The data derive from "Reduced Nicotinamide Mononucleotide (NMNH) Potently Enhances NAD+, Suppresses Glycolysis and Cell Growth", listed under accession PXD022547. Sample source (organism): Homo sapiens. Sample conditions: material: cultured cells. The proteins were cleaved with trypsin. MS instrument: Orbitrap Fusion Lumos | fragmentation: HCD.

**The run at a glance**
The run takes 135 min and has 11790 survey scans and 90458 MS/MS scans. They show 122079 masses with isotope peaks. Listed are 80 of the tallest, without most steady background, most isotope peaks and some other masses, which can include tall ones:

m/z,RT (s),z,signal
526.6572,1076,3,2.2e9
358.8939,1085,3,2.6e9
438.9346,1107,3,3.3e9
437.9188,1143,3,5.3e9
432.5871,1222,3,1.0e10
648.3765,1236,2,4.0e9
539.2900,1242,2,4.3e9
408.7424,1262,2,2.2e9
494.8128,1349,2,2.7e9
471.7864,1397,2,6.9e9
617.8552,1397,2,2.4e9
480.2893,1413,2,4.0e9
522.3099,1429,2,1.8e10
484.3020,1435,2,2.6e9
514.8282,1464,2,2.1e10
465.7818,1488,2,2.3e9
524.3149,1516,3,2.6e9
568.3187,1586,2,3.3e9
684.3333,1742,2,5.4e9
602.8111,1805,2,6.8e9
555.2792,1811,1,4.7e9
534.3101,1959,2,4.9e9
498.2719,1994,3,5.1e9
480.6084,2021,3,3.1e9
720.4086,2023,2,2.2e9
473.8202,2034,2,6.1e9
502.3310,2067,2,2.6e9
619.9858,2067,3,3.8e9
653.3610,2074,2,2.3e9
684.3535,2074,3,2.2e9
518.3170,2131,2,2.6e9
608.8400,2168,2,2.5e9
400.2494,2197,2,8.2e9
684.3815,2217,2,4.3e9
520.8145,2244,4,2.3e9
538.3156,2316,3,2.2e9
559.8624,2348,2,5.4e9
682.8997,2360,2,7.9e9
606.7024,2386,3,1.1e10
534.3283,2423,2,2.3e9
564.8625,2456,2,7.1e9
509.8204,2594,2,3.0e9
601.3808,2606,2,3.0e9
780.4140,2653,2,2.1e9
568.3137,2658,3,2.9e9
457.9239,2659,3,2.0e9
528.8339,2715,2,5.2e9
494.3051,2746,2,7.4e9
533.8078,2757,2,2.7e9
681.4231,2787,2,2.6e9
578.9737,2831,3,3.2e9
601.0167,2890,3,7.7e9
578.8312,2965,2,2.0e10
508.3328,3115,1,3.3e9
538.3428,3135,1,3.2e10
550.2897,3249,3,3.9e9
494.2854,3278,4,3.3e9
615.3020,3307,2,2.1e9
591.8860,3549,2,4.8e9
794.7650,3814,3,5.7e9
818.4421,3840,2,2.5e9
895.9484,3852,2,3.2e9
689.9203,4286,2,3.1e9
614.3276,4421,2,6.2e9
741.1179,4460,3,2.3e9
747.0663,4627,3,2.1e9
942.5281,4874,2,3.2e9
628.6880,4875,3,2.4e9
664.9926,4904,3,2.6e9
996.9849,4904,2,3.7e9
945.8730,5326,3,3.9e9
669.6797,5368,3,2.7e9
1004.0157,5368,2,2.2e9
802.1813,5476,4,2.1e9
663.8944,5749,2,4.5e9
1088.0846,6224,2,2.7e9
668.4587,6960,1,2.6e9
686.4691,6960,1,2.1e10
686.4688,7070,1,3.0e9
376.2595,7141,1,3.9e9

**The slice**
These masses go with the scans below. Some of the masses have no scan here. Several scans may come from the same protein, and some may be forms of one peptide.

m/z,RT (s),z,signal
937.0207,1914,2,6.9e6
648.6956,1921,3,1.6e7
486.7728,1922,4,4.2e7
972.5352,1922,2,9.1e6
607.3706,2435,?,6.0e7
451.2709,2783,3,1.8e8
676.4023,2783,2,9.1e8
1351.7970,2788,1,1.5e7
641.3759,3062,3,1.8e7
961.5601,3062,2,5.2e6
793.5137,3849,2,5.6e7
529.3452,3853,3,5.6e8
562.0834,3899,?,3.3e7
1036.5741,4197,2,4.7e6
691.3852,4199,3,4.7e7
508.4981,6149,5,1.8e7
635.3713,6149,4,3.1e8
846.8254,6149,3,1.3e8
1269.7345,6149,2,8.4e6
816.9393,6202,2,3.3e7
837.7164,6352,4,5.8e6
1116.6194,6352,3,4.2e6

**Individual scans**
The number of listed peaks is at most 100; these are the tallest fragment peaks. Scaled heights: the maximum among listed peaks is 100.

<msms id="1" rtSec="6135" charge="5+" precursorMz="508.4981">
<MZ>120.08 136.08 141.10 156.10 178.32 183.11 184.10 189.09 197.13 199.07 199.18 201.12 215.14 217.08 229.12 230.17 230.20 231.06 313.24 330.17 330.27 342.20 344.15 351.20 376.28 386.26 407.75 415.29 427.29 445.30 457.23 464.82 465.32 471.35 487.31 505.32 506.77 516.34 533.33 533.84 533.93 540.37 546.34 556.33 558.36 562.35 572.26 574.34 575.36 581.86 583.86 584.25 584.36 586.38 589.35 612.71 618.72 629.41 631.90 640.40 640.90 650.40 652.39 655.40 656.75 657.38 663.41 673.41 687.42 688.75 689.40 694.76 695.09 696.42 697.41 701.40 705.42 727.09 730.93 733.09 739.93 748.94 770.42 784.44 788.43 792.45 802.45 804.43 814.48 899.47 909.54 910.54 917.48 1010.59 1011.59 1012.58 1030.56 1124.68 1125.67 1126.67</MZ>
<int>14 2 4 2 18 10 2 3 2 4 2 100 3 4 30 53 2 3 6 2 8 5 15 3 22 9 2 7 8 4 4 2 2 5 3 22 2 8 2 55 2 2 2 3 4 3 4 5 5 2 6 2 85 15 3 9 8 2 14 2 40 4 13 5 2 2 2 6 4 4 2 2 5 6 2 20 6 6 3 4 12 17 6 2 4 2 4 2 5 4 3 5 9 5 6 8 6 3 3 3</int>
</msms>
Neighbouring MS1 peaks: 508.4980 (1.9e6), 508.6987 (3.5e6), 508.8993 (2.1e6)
Assignment: DLLDDLK[TMT6plex]SELTGK[TMT6plex]FEK[TMT6plex]
Match confidence: high, 99%
From: Annexin A5 (ANXA5, P08758)
Peaks accounted for:
y1+ +K[TMT6plex]: 376.28
y2+ +E: 505.32
y3+ +F: 652.39
y5++ +GK[TMT6plex]: 533.84
y6++ +T: 584.36
y7++ +L: 640.90
y8++ +E: 705.42
y9++ +S: 748.94
y10+++ +K[TMT6plex]: 618.72
y13+++ +DDL: 733.09
b2+ +DL: 229.12
b3+ +L: 342.20
b4+ +D: 457.23
b5+ +D: 572.26
y2-H2O+: 487.31
y6-H2O++: 575.36
y7-H2O++: 631.90
y8-H2O++: 696.42
y9-H2O++: 739.93
a2+: 201.12
int(SE-CO): 189.09
int(LT-H2O): 197.13
int(SE-H2O): 199.07
int(LT): 215.14
int(SE): 217.08
int(DD): 231.06
int(SEL): 330.17
int(LDD): 344.15
int(GK[TMT6plex]): 415.29
int(K[TMT6plex]S-H2O): 427.29
int(K[TMT6plex]S): 445.30
int(LK[TMT6plex]): 471.35
int(TGK[TMT6plex]): 516.34
int(K[TMT6plex]SE): 574.34
int(DLK[TMT6plex]): 586.38
int(DLK[TMT6plex]S): 673.41
int(LK[TMT6plex]SE): 687.42
int(DDLK[TMT6plex]): 701.40
immonium F: 120.08
cleaved tag: 230.17

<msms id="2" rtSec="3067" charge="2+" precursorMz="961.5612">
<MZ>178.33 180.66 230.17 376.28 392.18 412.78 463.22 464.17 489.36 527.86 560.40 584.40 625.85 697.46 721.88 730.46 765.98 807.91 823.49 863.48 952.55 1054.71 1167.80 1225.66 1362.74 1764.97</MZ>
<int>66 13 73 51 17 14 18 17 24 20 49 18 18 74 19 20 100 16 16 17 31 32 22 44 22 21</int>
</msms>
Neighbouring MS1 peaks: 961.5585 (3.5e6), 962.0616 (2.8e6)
Assignment: LYDAYELK[TMT6plex]HALK[TMT6plex]
Match confidence: high, 99%
From: Annexin A5 (ANXA5, P08758)
Peaks accounted for:
y1+ +K[TMT6plex]: 376.28
y2+ +L: 489.36
y3+ +A: 560.40
y4+ +H: 697.46
y5+ +K[TMT6plex]: 1054.71
y6+ +L: 1167.80
y6++: 584.40
y8++ +YE: 730.46
y9++ +A: 765.98
y10++ +D: 823.49
b3+ +LYD: 392.18
b4+ +A: 463.22
b8+: 1225.66
b9+ +H: 1362.74
precursor-H2O++: 952.55
cleaved tag: 230.17

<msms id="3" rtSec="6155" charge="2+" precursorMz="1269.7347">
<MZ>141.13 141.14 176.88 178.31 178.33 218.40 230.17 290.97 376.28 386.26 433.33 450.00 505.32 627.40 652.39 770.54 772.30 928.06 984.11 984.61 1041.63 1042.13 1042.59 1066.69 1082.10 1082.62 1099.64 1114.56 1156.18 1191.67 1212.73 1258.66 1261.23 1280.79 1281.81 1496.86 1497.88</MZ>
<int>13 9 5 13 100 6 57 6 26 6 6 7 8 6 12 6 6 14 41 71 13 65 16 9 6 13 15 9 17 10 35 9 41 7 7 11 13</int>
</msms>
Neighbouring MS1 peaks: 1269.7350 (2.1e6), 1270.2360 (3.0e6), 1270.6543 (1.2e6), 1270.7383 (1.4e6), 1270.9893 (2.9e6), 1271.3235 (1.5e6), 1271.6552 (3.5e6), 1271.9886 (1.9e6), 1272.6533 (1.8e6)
Same neutral mass as scan 1, at another charge and at about the same time. Shared peaks include scan 1's y1+, y2+ and y3+.
Assignment: DLLDDLK[TMT6plex]SELTGK[TMT6plex]FEK[TMT6plex]
Match confidence: fairly high, 90%
From: Annexin A5 (ANXA5, P08758)
Peaks accounted for:
y1+ +K[TMT6plex]: 376.28
y2+ +E: 505.32
y3+ +F: 652.39
y7+: 1280.79
y9+ +SE: 1496.86
y11++ +LK[TMT6plex]: 984.11
y12++ +D: 1041.63
b7+: 1042.59
b9+ +SE: 1258.66
b15++: 1082.10
precursor-NH3++: 1261.23
cleaved tag: 230.17
y11++ 13C: 984.61

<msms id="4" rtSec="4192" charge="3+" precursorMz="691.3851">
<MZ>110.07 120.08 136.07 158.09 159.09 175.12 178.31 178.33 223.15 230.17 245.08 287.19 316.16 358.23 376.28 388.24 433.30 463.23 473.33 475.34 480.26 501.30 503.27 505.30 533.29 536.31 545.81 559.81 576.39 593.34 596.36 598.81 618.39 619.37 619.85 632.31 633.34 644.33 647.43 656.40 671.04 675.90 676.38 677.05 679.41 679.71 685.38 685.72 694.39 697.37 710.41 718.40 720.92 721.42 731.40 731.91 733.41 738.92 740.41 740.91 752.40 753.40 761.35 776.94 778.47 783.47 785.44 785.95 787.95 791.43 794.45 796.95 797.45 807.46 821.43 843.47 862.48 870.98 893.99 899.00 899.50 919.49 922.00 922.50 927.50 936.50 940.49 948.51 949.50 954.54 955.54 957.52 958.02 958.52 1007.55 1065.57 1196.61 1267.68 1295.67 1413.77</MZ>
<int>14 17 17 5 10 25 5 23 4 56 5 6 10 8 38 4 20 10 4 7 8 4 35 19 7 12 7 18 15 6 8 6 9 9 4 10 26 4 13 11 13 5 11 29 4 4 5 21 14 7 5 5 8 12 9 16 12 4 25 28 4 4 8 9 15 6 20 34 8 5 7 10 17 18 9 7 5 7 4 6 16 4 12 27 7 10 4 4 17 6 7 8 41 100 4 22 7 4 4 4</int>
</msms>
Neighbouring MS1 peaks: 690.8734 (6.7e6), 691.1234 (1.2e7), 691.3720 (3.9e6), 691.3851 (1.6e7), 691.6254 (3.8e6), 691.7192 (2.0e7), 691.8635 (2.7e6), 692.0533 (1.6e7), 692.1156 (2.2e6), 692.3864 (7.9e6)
Assignment: [TMT6plex]-GTDEEK[TMT6plex]FITIFGTR
Match confidence: high, 99%
From: Annexin A5 (ANXA5, P08758)
Peaks accounted for:
y1+ +R: 175.12
y4+ +FGT: 480.26
y5+ +I: 593.34
y6+ +T: 694.39
y7+ +I: 807.46
y8+ +F: 954.54
y9++ +K[TMT6plex]: 656.40
y10++ +E: 720.92
y11++ +E: 785.44
b1+ +[TMT6plex]-G: 287.19
b2+ +T: 388.24
b3+ +D: 503.27
b4+ +E: 632.31
b5+ +E: 761.35
b6++ +K[TMT6plex]: 559.81
b7++ +F: 633.34
b9++ +IT: 740.41
b10++ +I: 796.95
b12++ +FG: 899.00
b13++ +T: 949.50
y1-NH3+: 158.09
y3-NH3+: 316.16
y4-NH3+: 463.23
y6-H2O+: 676.38
y11-NH3++: 776.94
b9-H2O++: 731.40
b10-H2O++: 787.95
precursor-H2O+++: 685.38
precursor-NH3+++: 685.72
immonium F: 120.08
cleaved tag: 230.17
y10++ 13C: 721.42
b9-H2O++ 13C: 731.91
b9++ 13C: 740.91
y11++ 13C: 785.95
b10++ 13C: 797.45
y8+ 13C: 955.54

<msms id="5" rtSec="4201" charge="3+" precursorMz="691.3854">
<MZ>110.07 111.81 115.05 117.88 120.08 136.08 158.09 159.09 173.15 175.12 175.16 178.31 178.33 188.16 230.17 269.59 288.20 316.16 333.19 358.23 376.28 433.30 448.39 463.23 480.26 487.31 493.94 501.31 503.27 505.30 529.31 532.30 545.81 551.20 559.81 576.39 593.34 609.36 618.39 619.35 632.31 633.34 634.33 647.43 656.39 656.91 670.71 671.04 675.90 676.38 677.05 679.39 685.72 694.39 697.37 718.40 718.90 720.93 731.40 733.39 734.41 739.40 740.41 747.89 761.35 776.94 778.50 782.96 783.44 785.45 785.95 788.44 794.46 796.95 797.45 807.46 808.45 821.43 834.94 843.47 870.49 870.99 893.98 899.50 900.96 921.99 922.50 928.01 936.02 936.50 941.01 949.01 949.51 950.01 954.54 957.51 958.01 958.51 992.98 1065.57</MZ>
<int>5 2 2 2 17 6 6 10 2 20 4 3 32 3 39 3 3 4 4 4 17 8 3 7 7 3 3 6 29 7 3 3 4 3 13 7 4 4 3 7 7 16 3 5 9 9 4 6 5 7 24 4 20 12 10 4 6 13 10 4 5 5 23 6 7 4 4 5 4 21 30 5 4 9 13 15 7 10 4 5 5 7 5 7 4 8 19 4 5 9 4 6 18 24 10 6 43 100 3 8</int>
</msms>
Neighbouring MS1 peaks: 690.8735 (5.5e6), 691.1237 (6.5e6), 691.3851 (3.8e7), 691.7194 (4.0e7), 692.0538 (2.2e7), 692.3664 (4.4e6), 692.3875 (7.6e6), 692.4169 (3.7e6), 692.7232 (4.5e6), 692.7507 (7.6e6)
Same precursor as scan 4 and at about the same time. The peaks in common include that scan's y1+, y4+, y5+, y6+, y8+, y9++, y10++ and y11++.
Assignment: [TMT6plex]-GTDEEK[TMT6plex]FITIFGTR
Match confidence: high, 99%
From: Annexin A5 (ANXA5, P08758)
Peaks accounted for:
y1+ +R: 175.12
y3+ +GT: 333.19
y4+ +F: 480.26
y5+ +I: 593.34
y6+ +T: 694.39
y8+ +FI: 954.54
y9++ +K[TMT6plex]: 656.39
y10++ +E: 720.93
y11++ +E: 785.45
b3+ +[TMT6plex]-GTD: 503.27
b4+ +E: 632.31
b5+ +E: 761.35
b6++ +K[TMT6plex]: 559.81
b7++ +F: 633.34
b9++ +IT: 740.41
b10++ +I: 796.95
b11++ +F: 870.49
b13++ +GT: 949.51
y1-NH3+: 158.09
y3-NH3+: 316.16
y4-NH3+: 463.23
y6-H2O+: 676.38
y11-NH3++: 776.94
b9-H2O++: 731.40
b10-NH3++: 788.44
b13-NH3++: 941.01
precursor-NH3+++: 685.72
immonium F: 120.08
cleaved tag: 230.17
y11++ 13C: 785.95
b10++ 13C: 797.45
b11++ 13C: 870.99
b13++ 13C: 950.01

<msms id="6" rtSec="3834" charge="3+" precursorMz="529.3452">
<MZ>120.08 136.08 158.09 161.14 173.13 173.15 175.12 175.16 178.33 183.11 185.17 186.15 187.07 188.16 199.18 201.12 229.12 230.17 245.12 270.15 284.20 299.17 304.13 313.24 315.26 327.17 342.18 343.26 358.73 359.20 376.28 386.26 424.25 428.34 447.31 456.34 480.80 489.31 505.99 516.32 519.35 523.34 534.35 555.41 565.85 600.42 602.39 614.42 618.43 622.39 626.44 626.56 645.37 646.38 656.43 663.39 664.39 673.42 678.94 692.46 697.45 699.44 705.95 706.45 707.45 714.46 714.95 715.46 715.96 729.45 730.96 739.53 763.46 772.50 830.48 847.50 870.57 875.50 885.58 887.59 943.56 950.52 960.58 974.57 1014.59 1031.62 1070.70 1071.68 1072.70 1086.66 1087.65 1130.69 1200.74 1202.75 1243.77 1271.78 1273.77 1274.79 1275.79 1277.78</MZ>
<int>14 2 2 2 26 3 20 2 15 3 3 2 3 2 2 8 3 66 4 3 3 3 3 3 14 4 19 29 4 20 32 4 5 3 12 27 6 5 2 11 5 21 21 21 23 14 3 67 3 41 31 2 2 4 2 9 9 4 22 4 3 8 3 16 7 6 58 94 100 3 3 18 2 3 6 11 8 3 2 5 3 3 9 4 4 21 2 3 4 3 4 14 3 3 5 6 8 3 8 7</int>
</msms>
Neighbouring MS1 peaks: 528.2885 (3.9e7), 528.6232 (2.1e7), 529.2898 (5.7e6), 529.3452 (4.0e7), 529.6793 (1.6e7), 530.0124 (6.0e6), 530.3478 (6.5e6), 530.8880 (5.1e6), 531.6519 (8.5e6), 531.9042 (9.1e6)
Assignment: [TMT6plex]-LIVALMK[TMT6plex]PSR
Match confidence: high, 99%
From: Annexin A5 (ANXA5, P08758)
Peaks accounted for:
y1+ +R: 175.12
y3+ +PS: 359.20
y4++ +K[TMT6plex]: 358.73
y5+ +M: 847.50
y5++: 424.25
y6+ +L: 960.58
y6++: 480.80
y7+ +A: 1031.62
y7++: 516.32
y8+ +V: 1130.69
y8++: 565.85
y9+ +I: 1243.77
y9++: 622.39
b1+ +[TMT6plex]-L: 343.26
b2+ +I: 456.34
b3+ +V: 555.41
b4+ +A: 626.44
b5+ +L: 739.53
b6+ +M: 870.57
b7++ +K[TMT6plex]: 614.42
b9++ +PS: 706.45
y1-NH3+: 158.09
y2-NH3+: 245.12
y3-NH3+: 342.18
y4-NH3+: 699.44
y5-NH3+: 830.48
y6-NH3+: 943.56
y7-NH3+: 1014.59
a1+: 315.26
a2+: 428.34
precursor-H2O+++: 523.34
int(IVA): 284.20
int(MK[TMT6plex]): 489.31
int(LMK[TMT6plex]): 602.39
cleaved tag: 230.17

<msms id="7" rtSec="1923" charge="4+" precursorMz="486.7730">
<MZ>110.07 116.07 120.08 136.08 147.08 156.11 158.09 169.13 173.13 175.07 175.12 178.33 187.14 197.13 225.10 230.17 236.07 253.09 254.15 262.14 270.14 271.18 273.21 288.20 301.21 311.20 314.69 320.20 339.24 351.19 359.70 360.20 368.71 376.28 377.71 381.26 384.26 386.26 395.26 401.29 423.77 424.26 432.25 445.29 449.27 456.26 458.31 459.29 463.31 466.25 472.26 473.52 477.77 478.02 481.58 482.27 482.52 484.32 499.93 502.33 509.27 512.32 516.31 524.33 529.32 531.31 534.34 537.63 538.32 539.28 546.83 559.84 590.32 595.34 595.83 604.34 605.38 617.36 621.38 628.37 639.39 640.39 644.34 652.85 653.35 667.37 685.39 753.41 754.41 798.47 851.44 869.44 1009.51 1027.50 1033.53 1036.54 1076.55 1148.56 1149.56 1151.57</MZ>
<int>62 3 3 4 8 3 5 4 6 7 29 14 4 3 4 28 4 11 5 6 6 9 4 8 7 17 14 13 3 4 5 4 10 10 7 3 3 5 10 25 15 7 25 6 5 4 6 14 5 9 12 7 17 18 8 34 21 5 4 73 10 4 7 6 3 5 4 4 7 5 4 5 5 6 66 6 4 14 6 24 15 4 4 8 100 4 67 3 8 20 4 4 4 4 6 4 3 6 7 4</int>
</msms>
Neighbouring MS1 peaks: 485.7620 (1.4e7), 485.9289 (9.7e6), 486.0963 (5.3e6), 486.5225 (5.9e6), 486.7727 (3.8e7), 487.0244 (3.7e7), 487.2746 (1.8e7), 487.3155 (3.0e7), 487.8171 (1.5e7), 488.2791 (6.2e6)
Assignment: [TMT6plex]-AMK[TMT6plex]GAGTDDHTLIR
Match confidence: high, 99%
From: Annexin A5 (ANXA5, P08758)
Peaks accounted for:
y1+ +R: 175.12
y2+ +I: 288.20
y3+ +L: 401.29
y4+ +T: 502.33
y5+ +H: 639.39
y5++: 320.20
y6+ +D: 754.41
y6++: 377.71
y7+ +D: 869.44
b1+ +[TMT6plex]-A: 301.21
b2+ +M: 432.25
b3++ +K[TMT6plex]: 395.26
b4++ +G: 423.77
b5++ +A: 459.29
b7++ +GT: 538.32
b8++ +D: 595.83
b9++ +D: 653.35
b10+++ +H: 481.58
y1-NH3+: 158.09
y2-NH3+: 271.18
y4-H2O+: 484.32
y5-H2O+: 621.38
y5-H2O++: 311.20
y6-H2O++: 368.71
y7-H2O+: 851.44
y9-H2O+: 1009.51
b7-H2O++: 529.32
b9-H2O++: 644.34
a1+: 273.21
precursor-H2O++++: 482.27
precursor-NH3++++: 482.52
int(DH-CO): 225.10
int(DH): 253.09
immonium H: 110.07
cleaved tag: 230.17

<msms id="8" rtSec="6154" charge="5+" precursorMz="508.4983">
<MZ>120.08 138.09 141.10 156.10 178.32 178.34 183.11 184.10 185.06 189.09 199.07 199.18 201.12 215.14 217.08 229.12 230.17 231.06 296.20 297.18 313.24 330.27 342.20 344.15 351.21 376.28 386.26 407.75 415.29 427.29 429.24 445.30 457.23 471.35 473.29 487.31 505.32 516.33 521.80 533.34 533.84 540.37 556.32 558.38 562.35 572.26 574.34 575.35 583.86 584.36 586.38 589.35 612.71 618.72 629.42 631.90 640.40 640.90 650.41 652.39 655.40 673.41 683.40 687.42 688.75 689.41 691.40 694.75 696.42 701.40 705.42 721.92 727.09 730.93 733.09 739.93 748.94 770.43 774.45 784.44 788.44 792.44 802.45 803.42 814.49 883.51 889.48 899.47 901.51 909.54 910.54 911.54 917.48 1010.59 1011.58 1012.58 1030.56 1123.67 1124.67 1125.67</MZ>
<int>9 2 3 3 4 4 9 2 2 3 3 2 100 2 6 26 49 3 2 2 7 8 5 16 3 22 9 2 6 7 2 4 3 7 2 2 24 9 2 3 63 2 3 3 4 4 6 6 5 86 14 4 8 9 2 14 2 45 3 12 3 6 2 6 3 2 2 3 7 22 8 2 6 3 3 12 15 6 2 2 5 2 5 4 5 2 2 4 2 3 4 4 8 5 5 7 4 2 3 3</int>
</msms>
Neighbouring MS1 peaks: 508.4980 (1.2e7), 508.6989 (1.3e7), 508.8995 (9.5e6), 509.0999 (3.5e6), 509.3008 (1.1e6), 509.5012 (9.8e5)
The same neutral mass as scan 3, in a different charge state and at about the same time. Recurring here: that scan's y1+, y2+ and y3+.
Assignment: DLLDDLK[TMT6plex]SELTGK[TMT6plex]FEK[TMT6plex]
Match confidence: high, 99%
From: Annexin A5 (ANXA5, P08758)
Peaks accounted for:
y1+ +K[TMT6plex]: 376.28
y2+ +E: 505.32
y3+ +F: 652.39
y5++ +GK[TMT6plex]: 533.84
y6++ +T: 584.36
y7++ +L: 640.90
y8++ +E: 705.42
y9++ +S: 748.94
y10+++ +K[TMT6plex]: 618.72
y12+++ +DL: 694.75
y13+++ +D: 733.09
b2+ +DL: 229.12
b3+ +L: 342.20
b4+ +D: 457.23
b5+ +D: 572.26
b7++ +LK[TMT6plex]: 521.80
y2-H2O+: 487.31
y6-H2O++: 575.35
y7-H2O++: 631.90
y8-H2O++: 696.42
y9-H2O++: 739.93
a2+: 201.12
a4+: 429.24
int(SE-CO): 189.09
int(SE-H2O): 199.07
int(LT): 215.14
int(SE): 217.08
int(DD): 231.06
int(LDD): 344.15
int(GK[TMT6plex]): 415.29
int(K[TMT6plex]S-H2O): 427.29
int(K[TMT6plex]S): 445.30
int(LK[TMT6plex]): 471.35
int(TGK[TMT6plex]): 516.33
int(LK[TMT6plex]S-H2O): 540.37
int(LK[TMT6plex]S): 558.38
int(GK[TMT6plex]F): 562.35
int(K[TMT6plex]SE): 574.34
int(DLK[TMT6plex]): 586.38
int(LTGK[TMT6plex]): 629.42
int(DLK[TMT6plex]S): 673.41
int(LK[TMT6plex]SE): 687.42
int(GK[TMT6plex]FE): 691.40
int(DDLK[TMT6plex]): 701.40
immonium F: 120.08
cleaved tag: 230.17

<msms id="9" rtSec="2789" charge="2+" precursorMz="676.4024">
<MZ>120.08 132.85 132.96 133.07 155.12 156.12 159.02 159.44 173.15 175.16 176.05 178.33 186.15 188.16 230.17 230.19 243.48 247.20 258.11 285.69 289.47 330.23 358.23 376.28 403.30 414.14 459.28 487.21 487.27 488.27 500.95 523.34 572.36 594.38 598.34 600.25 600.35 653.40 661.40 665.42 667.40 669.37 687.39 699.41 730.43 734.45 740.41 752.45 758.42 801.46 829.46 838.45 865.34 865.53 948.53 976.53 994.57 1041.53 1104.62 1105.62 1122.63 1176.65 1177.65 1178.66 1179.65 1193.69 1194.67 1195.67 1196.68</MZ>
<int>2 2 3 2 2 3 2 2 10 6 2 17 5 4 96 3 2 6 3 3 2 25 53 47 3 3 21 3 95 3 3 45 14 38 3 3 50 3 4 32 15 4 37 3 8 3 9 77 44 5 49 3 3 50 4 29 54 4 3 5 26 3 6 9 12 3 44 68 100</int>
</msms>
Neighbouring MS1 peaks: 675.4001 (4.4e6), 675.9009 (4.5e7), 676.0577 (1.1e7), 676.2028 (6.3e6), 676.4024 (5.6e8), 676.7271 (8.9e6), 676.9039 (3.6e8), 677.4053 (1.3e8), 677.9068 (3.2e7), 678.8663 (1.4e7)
Assignment: [TMT6plex]-QEISAAFK[TMT6plex]
Match confidence: high, 99%
From: Annexin A5 (ANXA5, P08758)
Peaks accounted for:
y1+ +K[TMT6plex]: 376.28
y2+ +F: 523.34
y3+ +A: 594.38
y4+ +A: 665.42
y5+ +S: 752.45
y6+ +I: 865.53
y7+ +E: 994.57
b1+ +[TMT6plex]-Q: 358.23
b2+ +E: 487.27
b3+ +I: 600.35
b4+ +S: 687.39
b5+ +A: 758.42
b6+ +A: 829.46
b7+ +F: 976.53
b4-H2O+: 669.37
b5-H2O+: 740.41
a1+: 330.23
a2+: 459.28
a3+: 572.36
a5+: 730.43
a6+: 801.46
a7+: 948.53
precursor-H2O++: 667.40
immonium F: 120.08
cleaved tag: 230.17

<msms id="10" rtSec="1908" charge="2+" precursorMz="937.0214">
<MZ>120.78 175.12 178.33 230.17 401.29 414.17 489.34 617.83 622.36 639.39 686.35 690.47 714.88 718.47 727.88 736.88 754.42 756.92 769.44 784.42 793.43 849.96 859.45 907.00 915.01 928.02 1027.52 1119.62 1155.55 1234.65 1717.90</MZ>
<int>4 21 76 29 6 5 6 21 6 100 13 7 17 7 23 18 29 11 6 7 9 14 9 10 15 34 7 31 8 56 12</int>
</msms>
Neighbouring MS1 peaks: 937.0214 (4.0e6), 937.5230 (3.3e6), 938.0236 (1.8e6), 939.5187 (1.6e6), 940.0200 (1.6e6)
Relative to scan 7, the neutral mass is about 71.03 Da lighter. Shared peaks include that scan's y1+, y3+, y5+ and y6+. Moved by the same mass, divided by the ion's charge: that scan's b9++ to 617.83 (b8++ here).
Assignment: [TMT6plex]-MK[TMT6plex]GAGTDDHTLIR
Match confidence: high, 99%
From: Annexin A5 (ANXA5, P08758)
Peaks accounted for:
y1+ +R: 175.12
y3+ +LI: 401.29
y5+ +HT: 639.39
y6+ +D: 754.42
y9+ +GTD: 1027.52
y12++ +K[TMT6plex]GA: 756.92
b2+ +[TMT6plex]-MK[TMT6plex]: 718.47
b7+: 1119.62
b8+ +D: 1234.65
b8++: 617.83
b9++ +H: 686.35
b10++ +T: 736.88
b11++ +L: 793.43
b12++ +I: 849.96
y5-NH3+: 622.36
b10-H2O++: 727.88
b11-H2O++: 784.42
a2+: 690.47
precursor-H2O++: 928.02
cleaved tag: 230.17

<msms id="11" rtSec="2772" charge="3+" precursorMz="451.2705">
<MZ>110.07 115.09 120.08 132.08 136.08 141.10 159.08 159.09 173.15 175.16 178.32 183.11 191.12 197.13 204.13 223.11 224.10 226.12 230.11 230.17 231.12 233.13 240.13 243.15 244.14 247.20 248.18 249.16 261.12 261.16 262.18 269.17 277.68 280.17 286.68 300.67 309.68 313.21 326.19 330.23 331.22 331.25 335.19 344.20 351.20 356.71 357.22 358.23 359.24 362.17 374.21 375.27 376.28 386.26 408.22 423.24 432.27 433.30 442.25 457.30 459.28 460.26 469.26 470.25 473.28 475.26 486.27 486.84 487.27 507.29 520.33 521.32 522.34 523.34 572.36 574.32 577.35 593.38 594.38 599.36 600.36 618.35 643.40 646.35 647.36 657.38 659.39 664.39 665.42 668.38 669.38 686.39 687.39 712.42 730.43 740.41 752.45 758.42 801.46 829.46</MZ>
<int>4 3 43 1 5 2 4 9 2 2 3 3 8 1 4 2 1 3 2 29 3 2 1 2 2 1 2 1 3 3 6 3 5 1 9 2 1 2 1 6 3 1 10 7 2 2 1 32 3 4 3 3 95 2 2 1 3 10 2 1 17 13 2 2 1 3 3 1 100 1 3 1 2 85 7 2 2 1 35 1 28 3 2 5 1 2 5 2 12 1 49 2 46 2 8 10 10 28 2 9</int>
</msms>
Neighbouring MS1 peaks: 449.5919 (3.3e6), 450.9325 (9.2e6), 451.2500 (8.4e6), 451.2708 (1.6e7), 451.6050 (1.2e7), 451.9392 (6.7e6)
Same neutral mass as scan 9, at another charge and at about the same time. Recurring here: scan 9's b4+, b5+, b6+, y1+, y2+, y3+, y4+ and y5+.
Assignment: [TMT6plex]-QEISAAFK[TMT6plex]
Match confidence: high, 99%
From: Annexin A5 (ANXA5, P08758)
Peaks accounted for:
y1+ +K[TMT6plex]: 376.28
y2+ +F: 523.34
y2++: 262.18
y3+ +A: 594.38
y4+ +A: 665.42
y5+ +S: 752.45
b1+ +[TMT6plex]-Q: 358.23
b2+ +E: 487.27
b3+ +I: 600.36
b4+ +S: 687.39
b5+ +A: 758.42
b6+ +A: 829.46
y3-NH3+: 577.35
b2-H2O+: 469.26
b2-NH3+: 470.25
b4-H2O+: 669.38
b5-H2O+: 740.41
a1+: 330.23
a2+: 459.28
a3+: 572.36
a4+: 659.39
a5+: 730.43
a6+: 801.46
int(SA): 159.08
int(SAA): 230.11
immonium F: 120.08
cleaved tag: 230.17

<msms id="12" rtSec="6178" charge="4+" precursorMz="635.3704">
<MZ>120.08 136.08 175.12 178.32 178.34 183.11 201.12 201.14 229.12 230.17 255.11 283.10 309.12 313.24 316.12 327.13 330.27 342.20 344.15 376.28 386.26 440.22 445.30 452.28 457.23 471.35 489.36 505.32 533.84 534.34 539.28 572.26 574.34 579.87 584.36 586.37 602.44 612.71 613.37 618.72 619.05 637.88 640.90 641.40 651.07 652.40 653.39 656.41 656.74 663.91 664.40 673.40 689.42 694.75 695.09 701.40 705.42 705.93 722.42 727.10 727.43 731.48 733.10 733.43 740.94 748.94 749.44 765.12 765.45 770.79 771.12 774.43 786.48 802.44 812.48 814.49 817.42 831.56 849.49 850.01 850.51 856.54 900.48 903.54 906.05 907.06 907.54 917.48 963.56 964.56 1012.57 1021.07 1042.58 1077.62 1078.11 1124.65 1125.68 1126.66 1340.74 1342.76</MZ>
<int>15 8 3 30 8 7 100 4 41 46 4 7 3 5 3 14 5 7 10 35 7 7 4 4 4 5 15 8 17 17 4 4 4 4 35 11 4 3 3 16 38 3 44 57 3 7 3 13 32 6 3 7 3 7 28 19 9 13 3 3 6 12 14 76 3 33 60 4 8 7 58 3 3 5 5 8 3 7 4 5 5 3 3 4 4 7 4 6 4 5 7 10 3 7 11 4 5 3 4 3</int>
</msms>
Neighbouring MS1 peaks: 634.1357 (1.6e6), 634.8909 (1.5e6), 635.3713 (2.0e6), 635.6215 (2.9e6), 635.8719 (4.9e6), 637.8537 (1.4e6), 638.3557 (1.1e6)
Same neutral mass as scan 1, in a different charge state. The peaks in common include that scan's y2+, y5++, y6++, y7++, y8++, y9++, y10+++ and y13+++.
Assignment: DLLDDLK[TMT6plex]SELTGK[TMT6plex]FEK[TMT6plex]
Match confidence: high, 99%
From: Annexin A5 (ANXA5, P08758)
Peaks accounted for:
y1+ +K[TMT6plex]: 376.28
y2+ +E: 505.32
y5++ +GK[TMT6plex]F: 533.84
y6++ +T: 584.36
y7++ +L: 640.90
y8++ +E: 705.42
y9++ +S: 748.94
y10+++ +K[TMT6plex]: 618.72
y11+++ +L: 656.41
y12+++ +D: 694.75
y13+++ +D: 733.10
y14+++ +L: 770.79
b2+ +DL: 229.12
b3+ +L: 342.20
b4+ +D: 457.23
b5+ +D: 572.26
a2+: 201.12
int(LDD): 344.15
int(K[TMT6plex]SE): 574.34
int(DLK[TMT6plex]): 586.37
int(DLK[TMT6plex]S): 673.40
int(DDLK[TMT6plex]): 701.40
immonium F: 120.08
cleaved tag: 230.17
y5++ 13C: 534.34
y7++ 13C: 641.40
y8++ 13C: 705.93

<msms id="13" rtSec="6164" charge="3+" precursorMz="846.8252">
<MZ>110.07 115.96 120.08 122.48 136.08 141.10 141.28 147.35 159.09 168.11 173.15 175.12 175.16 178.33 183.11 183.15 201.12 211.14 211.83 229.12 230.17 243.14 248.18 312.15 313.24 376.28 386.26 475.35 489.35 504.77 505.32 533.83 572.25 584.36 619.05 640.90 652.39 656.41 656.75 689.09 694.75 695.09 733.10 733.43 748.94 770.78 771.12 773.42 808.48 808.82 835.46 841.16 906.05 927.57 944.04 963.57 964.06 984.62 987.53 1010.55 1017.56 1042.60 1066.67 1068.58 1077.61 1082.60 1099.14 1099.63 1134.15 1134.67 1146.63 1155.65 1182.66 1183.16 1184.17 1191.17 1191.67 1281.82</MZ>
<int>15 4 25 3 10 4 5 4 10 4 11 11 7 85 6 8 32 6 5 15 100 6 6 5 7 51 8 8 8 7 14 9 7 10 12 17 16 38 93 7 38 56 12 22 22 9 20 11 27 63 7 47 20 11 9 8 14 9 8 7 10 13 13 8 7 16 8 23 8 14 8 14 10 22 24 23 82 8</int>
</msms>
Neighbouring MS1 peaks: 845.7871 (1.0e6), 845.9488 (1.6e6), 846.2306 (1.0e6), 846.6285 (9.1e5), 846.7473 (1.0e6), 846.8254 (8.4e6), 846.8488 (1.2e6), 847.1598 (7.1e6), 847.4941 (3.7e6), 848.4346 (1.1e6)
The same neutral mass as scan 1, at another charge and at about the same time. The peaks in common include that scan's y1+, y2+, y3+, y5++, y6++, y7++, y9++ and y13+++.
Assignment: DLLDDLK[TMT6plex]SELTGK[TMT6plex]FEK[TMT6plex]
Match confidence: high, 99%
From: Annexin A5 (ANXA5, P08758)
Peaks accounted for:
y1+ +K[TMT6plex]: 376.28
y2+ +E: 505.32
y3+ +F: 652.39
y5+ +GK[TMT6plex]: 1066.67
y5++: 533.83
y6++ +T: 584.36
y7++ +L: 640.90
y9++ +SE: 748.94
y10++ +K[TMT6plex]: 927.57
y13++ +DDL: 1099.14
y13+++: 733.10
y14+++ +L: 770.78
y15+++ +L: 808.48
b2+ +DL: 229.12
b5+ +LDD: 572.25
b7+ +LK[TMT6plex]: 1042.60
b13++: 944.04
b14++ +F: 1017.56
a2+: 201.12
precursor-NH3+++: 841.16
immonium F: 120.08
cleaved tag: 230.17
y13+++ 13C: 733.43
y14+++ 13C: 771.12
y15+++ 13C: 808.82

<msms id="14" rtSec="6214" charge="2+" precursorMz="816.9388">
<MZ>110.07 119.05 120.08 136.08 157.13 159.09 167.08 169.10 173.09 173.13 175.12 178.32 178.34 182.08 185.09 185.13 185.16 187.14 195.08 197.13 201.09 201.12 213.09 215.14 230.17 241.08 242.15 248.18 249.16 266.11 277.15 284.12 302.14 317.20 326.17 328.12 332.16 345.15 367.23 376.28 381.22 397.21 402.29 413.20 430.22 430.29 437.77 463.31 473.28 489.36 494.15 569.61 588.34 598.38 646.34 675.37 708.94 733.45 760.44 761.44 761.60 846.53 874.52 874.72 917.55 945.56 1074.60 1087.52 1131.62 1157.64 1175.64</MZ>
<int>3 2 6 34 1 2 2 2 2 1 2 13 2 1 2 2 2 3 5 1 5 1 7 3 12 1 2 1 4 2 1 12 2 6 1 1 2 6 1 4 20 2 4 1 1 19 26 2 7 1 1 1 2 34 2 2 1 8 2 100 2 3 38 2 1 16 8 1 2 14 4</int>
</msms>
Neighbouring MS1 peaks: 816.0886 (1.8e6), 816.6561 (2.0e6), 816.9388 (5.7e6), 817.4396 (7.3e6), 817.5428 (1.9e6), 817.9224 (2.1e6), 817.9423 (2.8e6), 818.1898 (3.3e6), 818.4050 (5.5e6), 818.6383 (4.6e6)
Assignment: [TMT6plex]-SIPAYLAETLYY
Match confidence: high, 99%
From: Annexin A5 (ANXA5, P08758)
Peaks accounted for:
y1+ +Y: 182.08
y2+ +Y: 345.15
b1+ +[TMT6plex]-S: 317.20
b2+ +I: 430.29
b4+ +PA: 598.38
b5+ +Y: 761.44
b6+ +L: 874.52
b7+ +A: 945.56
b8+ +E: 1074.60
b9+ +T: 1175.64
b9-H2O+: 1157.64
a2+: 402.29
a5+: 733.45
a6+: 846.53
int(LA-CO): 157.13
int(PA): 169.10
int(AE-CO): 173.09
int(LA): 185.13
int(TL-CO): 187.14
int(TL-H2O): 197.13
int(AE): 201.09
int(TL): 215.14
int(AET-H2O): 284.12
int(AET): 302.14
int(PAY): 332.16
immonium Y: 136.08
cleaved tag: 230.17

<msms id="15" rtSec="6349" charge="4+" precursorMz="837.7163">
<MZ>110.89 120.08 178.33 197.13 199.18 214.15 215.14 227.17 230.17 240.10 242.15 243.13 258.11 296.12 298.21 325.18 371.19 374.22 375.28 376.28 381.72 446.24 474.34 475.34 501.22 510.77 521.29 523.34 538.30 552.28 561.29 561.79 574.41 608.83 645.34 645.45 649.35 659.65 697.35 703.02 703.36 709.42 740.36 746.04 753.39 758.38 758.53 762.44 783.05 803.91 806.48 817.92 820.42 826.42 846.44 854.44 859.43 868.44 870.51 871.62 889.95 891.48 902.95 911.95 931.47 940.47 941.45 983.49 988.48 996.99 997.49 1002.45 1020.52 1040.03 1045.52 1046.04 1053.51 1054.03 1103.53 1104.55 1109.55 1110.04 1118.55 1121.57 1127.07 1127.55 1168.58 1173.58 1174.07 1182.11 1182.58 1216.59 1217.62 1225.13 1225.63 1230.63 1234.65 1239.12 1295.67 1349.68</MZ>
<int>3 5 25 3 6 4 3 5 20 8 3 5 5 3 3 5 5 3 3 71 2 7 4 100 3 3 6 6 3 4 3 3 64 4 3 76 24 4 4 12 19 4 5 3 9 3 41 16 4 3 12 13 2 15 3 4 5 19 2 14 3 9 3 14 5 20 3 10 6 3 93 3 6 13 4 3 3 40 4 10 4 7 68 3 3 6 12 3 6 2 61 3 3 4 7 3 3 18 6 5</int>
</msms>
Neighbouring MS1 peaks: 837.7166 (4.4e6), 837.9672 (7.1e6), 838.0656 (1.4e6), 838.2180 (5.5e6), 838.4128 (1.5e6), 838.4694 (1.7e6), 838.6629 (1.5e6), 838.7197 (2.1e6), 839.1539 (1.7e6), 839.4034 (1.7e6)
Assignment: [TMT6plex]-SGFQIEETIDRETSGNLEQLLLAVVK[TMT6plex]
Match confidence: high, 99%
From: Annexin A5 (ANXA5, P08758)
Peaks accounted for:
y1+ +K[TMT6plex]: 376.28
y2+ +V: 475.34
y3+ +V: 574.41
y4+ +A: 645.45
y5+ +L: 758.53
y6+ +L: 871.62
b2+ +[TMT6plex]-SG: 374.22
b3+ +F: 521.29
b4+ +Q: 649.35
b5+ +I: 762.44
b6+ +E: 891.48
b7+ +E: 1020.52
b8+ +T: 1121.57
b9+ +I: 1234.65
b10+ +D: 1349.68
b11++ +R: 753.39
b12++ +E: 817.92
b13++ +T: 868.44
b14++ +S: 911.95
b15++ +G: 940.47
b16++ +N: 997.49
b17++ +L: 1054.03
b18++ +E: 1118.55
b19++ +Q: 1182.58
b20++ +L: 1239.12
b21++ +L: 1295.67
b8-NH3+: 1104.55
b9-NH3+: 1217.62
b13-H2O++: 859.43
b14-H2O++: 902.95
b15-H2O++: 931.47
b16-H2O++: 988.48
b17-NH3++: 1045.52
b18-H2O++: 1109.55
b18-NH3++: 1110.04
b19-H2O++: 1173.58
b19-NH3++: 1174.07
int(TI-H2O): 197.13
int(LL-CO): 199.18
int(QI-CO): 214.15
int(TI): 215.14
int(LL): 227.17
int(EQ-H2O): 240.10
int(QI): 242.15
int(IE): 243.13
int(EQ): 258.11
int(LLA): 298.21
int(QIE): 371.19
int(GFQI): 446.24
immonium F: 120.08
cleaved tag: 230.17

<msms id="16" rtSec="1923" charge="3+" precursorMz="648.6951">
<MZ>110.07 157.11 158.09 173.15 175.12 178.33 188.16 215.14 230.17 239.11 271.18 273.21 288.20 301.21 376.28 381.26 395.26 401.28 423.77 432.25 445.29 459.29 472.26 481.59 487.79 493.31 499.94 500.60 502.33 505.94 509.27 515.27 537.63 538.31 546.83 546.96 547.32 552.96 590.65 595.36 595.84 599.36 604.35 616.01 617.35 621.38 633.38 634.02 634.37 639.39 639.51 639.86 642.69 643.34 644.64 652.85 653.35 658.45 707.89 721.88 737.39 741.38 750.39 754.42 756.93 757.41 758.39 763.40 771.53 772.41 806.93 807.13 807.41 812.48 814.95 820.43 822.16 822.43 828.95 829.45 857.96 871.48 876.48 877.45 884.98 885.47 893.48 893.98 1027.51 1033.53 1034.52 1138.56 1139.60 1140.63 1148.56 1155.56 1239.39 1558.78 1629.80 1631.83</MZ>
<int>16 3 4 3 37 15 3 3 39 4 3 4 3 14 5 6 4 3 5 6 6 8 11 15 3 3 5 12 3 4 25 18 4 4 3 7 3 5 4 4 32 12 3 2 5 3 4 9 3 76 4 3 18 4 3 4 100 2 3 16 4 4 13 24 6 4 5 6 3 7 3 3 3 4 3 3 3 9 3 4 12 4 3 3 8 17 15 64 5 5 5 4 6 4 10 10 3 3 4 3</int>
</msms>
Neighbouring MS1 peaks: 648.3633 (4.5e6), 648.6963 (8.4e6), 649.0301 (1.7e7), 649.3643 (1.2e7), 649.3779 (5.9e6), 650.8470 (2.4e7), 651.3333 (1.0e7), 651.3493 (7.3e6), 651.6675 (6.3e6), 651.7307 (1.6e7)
The same neutral mass as scan 7, in a different charge state and at about the same time. Recurring here: that scan's b8++, b9++, y1+, y2+, y3+, y4+, y5+ and y6+.
Assignment: [TMT6plex]-AMK[TMT6plex]GAGTDDHTLIR
Match confidence: high, 99%
From: Annexin A5 (ANXA5, P08758)
Peaks accounted for:
y1+ +R: 175.12
y2+ +I: 288.20
y3+ +L: 401.28
y4+ +T: 502.33
y5+ +H: 639.39
y6+ +D: 754.42
y9+ +GTD: 1027.51
y11+ +GA: 1155.56
y12++ +K[TMT6plex]: 756.93
y13++ +M: 822.43
b1+ +[TMT6plex]-A: 301.21
b2+ +M: 432.25
b3++ +K[TMT6plex]: 395.26
b4++ +G: 423.77
b5++ +A: 459.29
b6++ +G: 487.79
b8++ +TD: 595.84
b9++ +D: 653.35
b10++ +H: 721.88
b11++ +T: 772.41
b12++ +L: 828.95
b13++ +I: 885.47
y1-H2O+: 157.11
y1-NH3+: 158.09
y2-NH3+: 271.18
y5-H2O+: 621.38
y6-NH3+: 737.39
y11-NH3+: 1138.56
b11-H2O++: 763.40
b12-NH3++: 820.43
b13-H2O++: 876.48
a1+: 273.21
precursor-H2O+++: 642.69
int(TL): 215.14
int(HT): 239.11
immonium H: 110.07
cleaved tag: 230.17
b12++ 13C: 829.45

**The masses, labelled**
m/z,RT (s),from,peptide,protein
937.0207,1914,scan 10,[TMT6plex]-MK[TMT6plex]GAGTDDHTLIR,ANXA5
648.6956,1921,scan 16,[TMT6plex]-AMK[TMT6plex]GAGTDDHTLIR,ANXA5
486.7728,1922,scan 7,[TMT6plex]-AMK[TMT6plex]GAGTDDHTLIR,ANXA5
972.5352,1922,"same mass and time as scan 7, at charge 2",[TMT6plex]-AMK[TMT6plex]GAGTDDHTLIR,ANXA5
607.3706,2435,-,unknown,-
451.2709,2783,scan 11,[TMT6plex]-QEISAAFK[TMT6plex],ANXA5
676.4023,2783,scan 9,[TMT6plex]-QEISAAFK[TMT6plex],ANXA5
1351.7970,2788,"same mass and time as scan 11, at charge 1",[TMT6plex]-QEISAAFK[TMT6plex],ANXA5
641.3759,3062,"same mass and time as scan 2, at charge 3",LYDAYELK[TMT6plex]HALK[TMT6plex],ANXA5
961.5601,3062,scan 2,LYDAYELK[TMT6plex]HALK[TMT6plex],ANXA5
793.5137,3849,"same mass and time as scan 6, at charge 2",[TMT6plex]-LIVALMK[TMT6plex]PSR,ANXA5
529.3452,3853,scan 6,[TMT6plex]-LIVALMK[TMT6plex]PSR,ANXA5
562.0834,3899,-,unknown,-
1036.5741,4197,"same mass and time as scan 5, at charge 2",[TMT6plex]-GTDEEK[TMT6plex]FITIFGTR,ANXA5
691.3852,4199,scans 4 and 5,[TMT6plex]-GTDEEK[TMT6plex]FITIFGTR,ANXA5
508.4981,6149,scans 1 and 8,DLLDDLK[TMT6plex]SELTGK[TMT6plex]FEK[TMT6plex],ANXA5
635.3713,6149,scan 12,DLLDDLK[TMT6plex]SELTGK[TMT6plex]FEK[TMT6plex],ANXA5
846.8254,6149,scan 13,DLLDDLK[TMT6plex]SELTGK[TMT6plex]FEK[TMT6plex],ANXA5
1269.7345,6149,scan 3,DLLDDLK[TMT6plex]SELTGK[TMT6plex]FEK[TMT6plex],ANXA5
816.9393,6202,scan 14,[TMT6plex]-SIPAYLAETLYY,ANXA5
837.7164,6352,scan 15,[TMT6plex]-SGFQIEETIDRETSGNLEQLLLAVVK[TMT6plex],ANXA5
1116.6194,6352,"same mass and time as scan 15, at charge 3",[TMT6plex]-SGFQIEETIDRETSGNLEQLLLAVVK[TMT6plex],ANXA5

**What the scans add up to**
- Scans 1, 2, 3, 4, 5, 6, 7, 8, 9, 10, 11, 12, 13, 14, 15 and 16: 9 peptides of Annexin A5 (ANXA5, P08758). These scans cover residues 51-58, 64-101, 188-201, 217-242 and 246-271 of its 320 residues.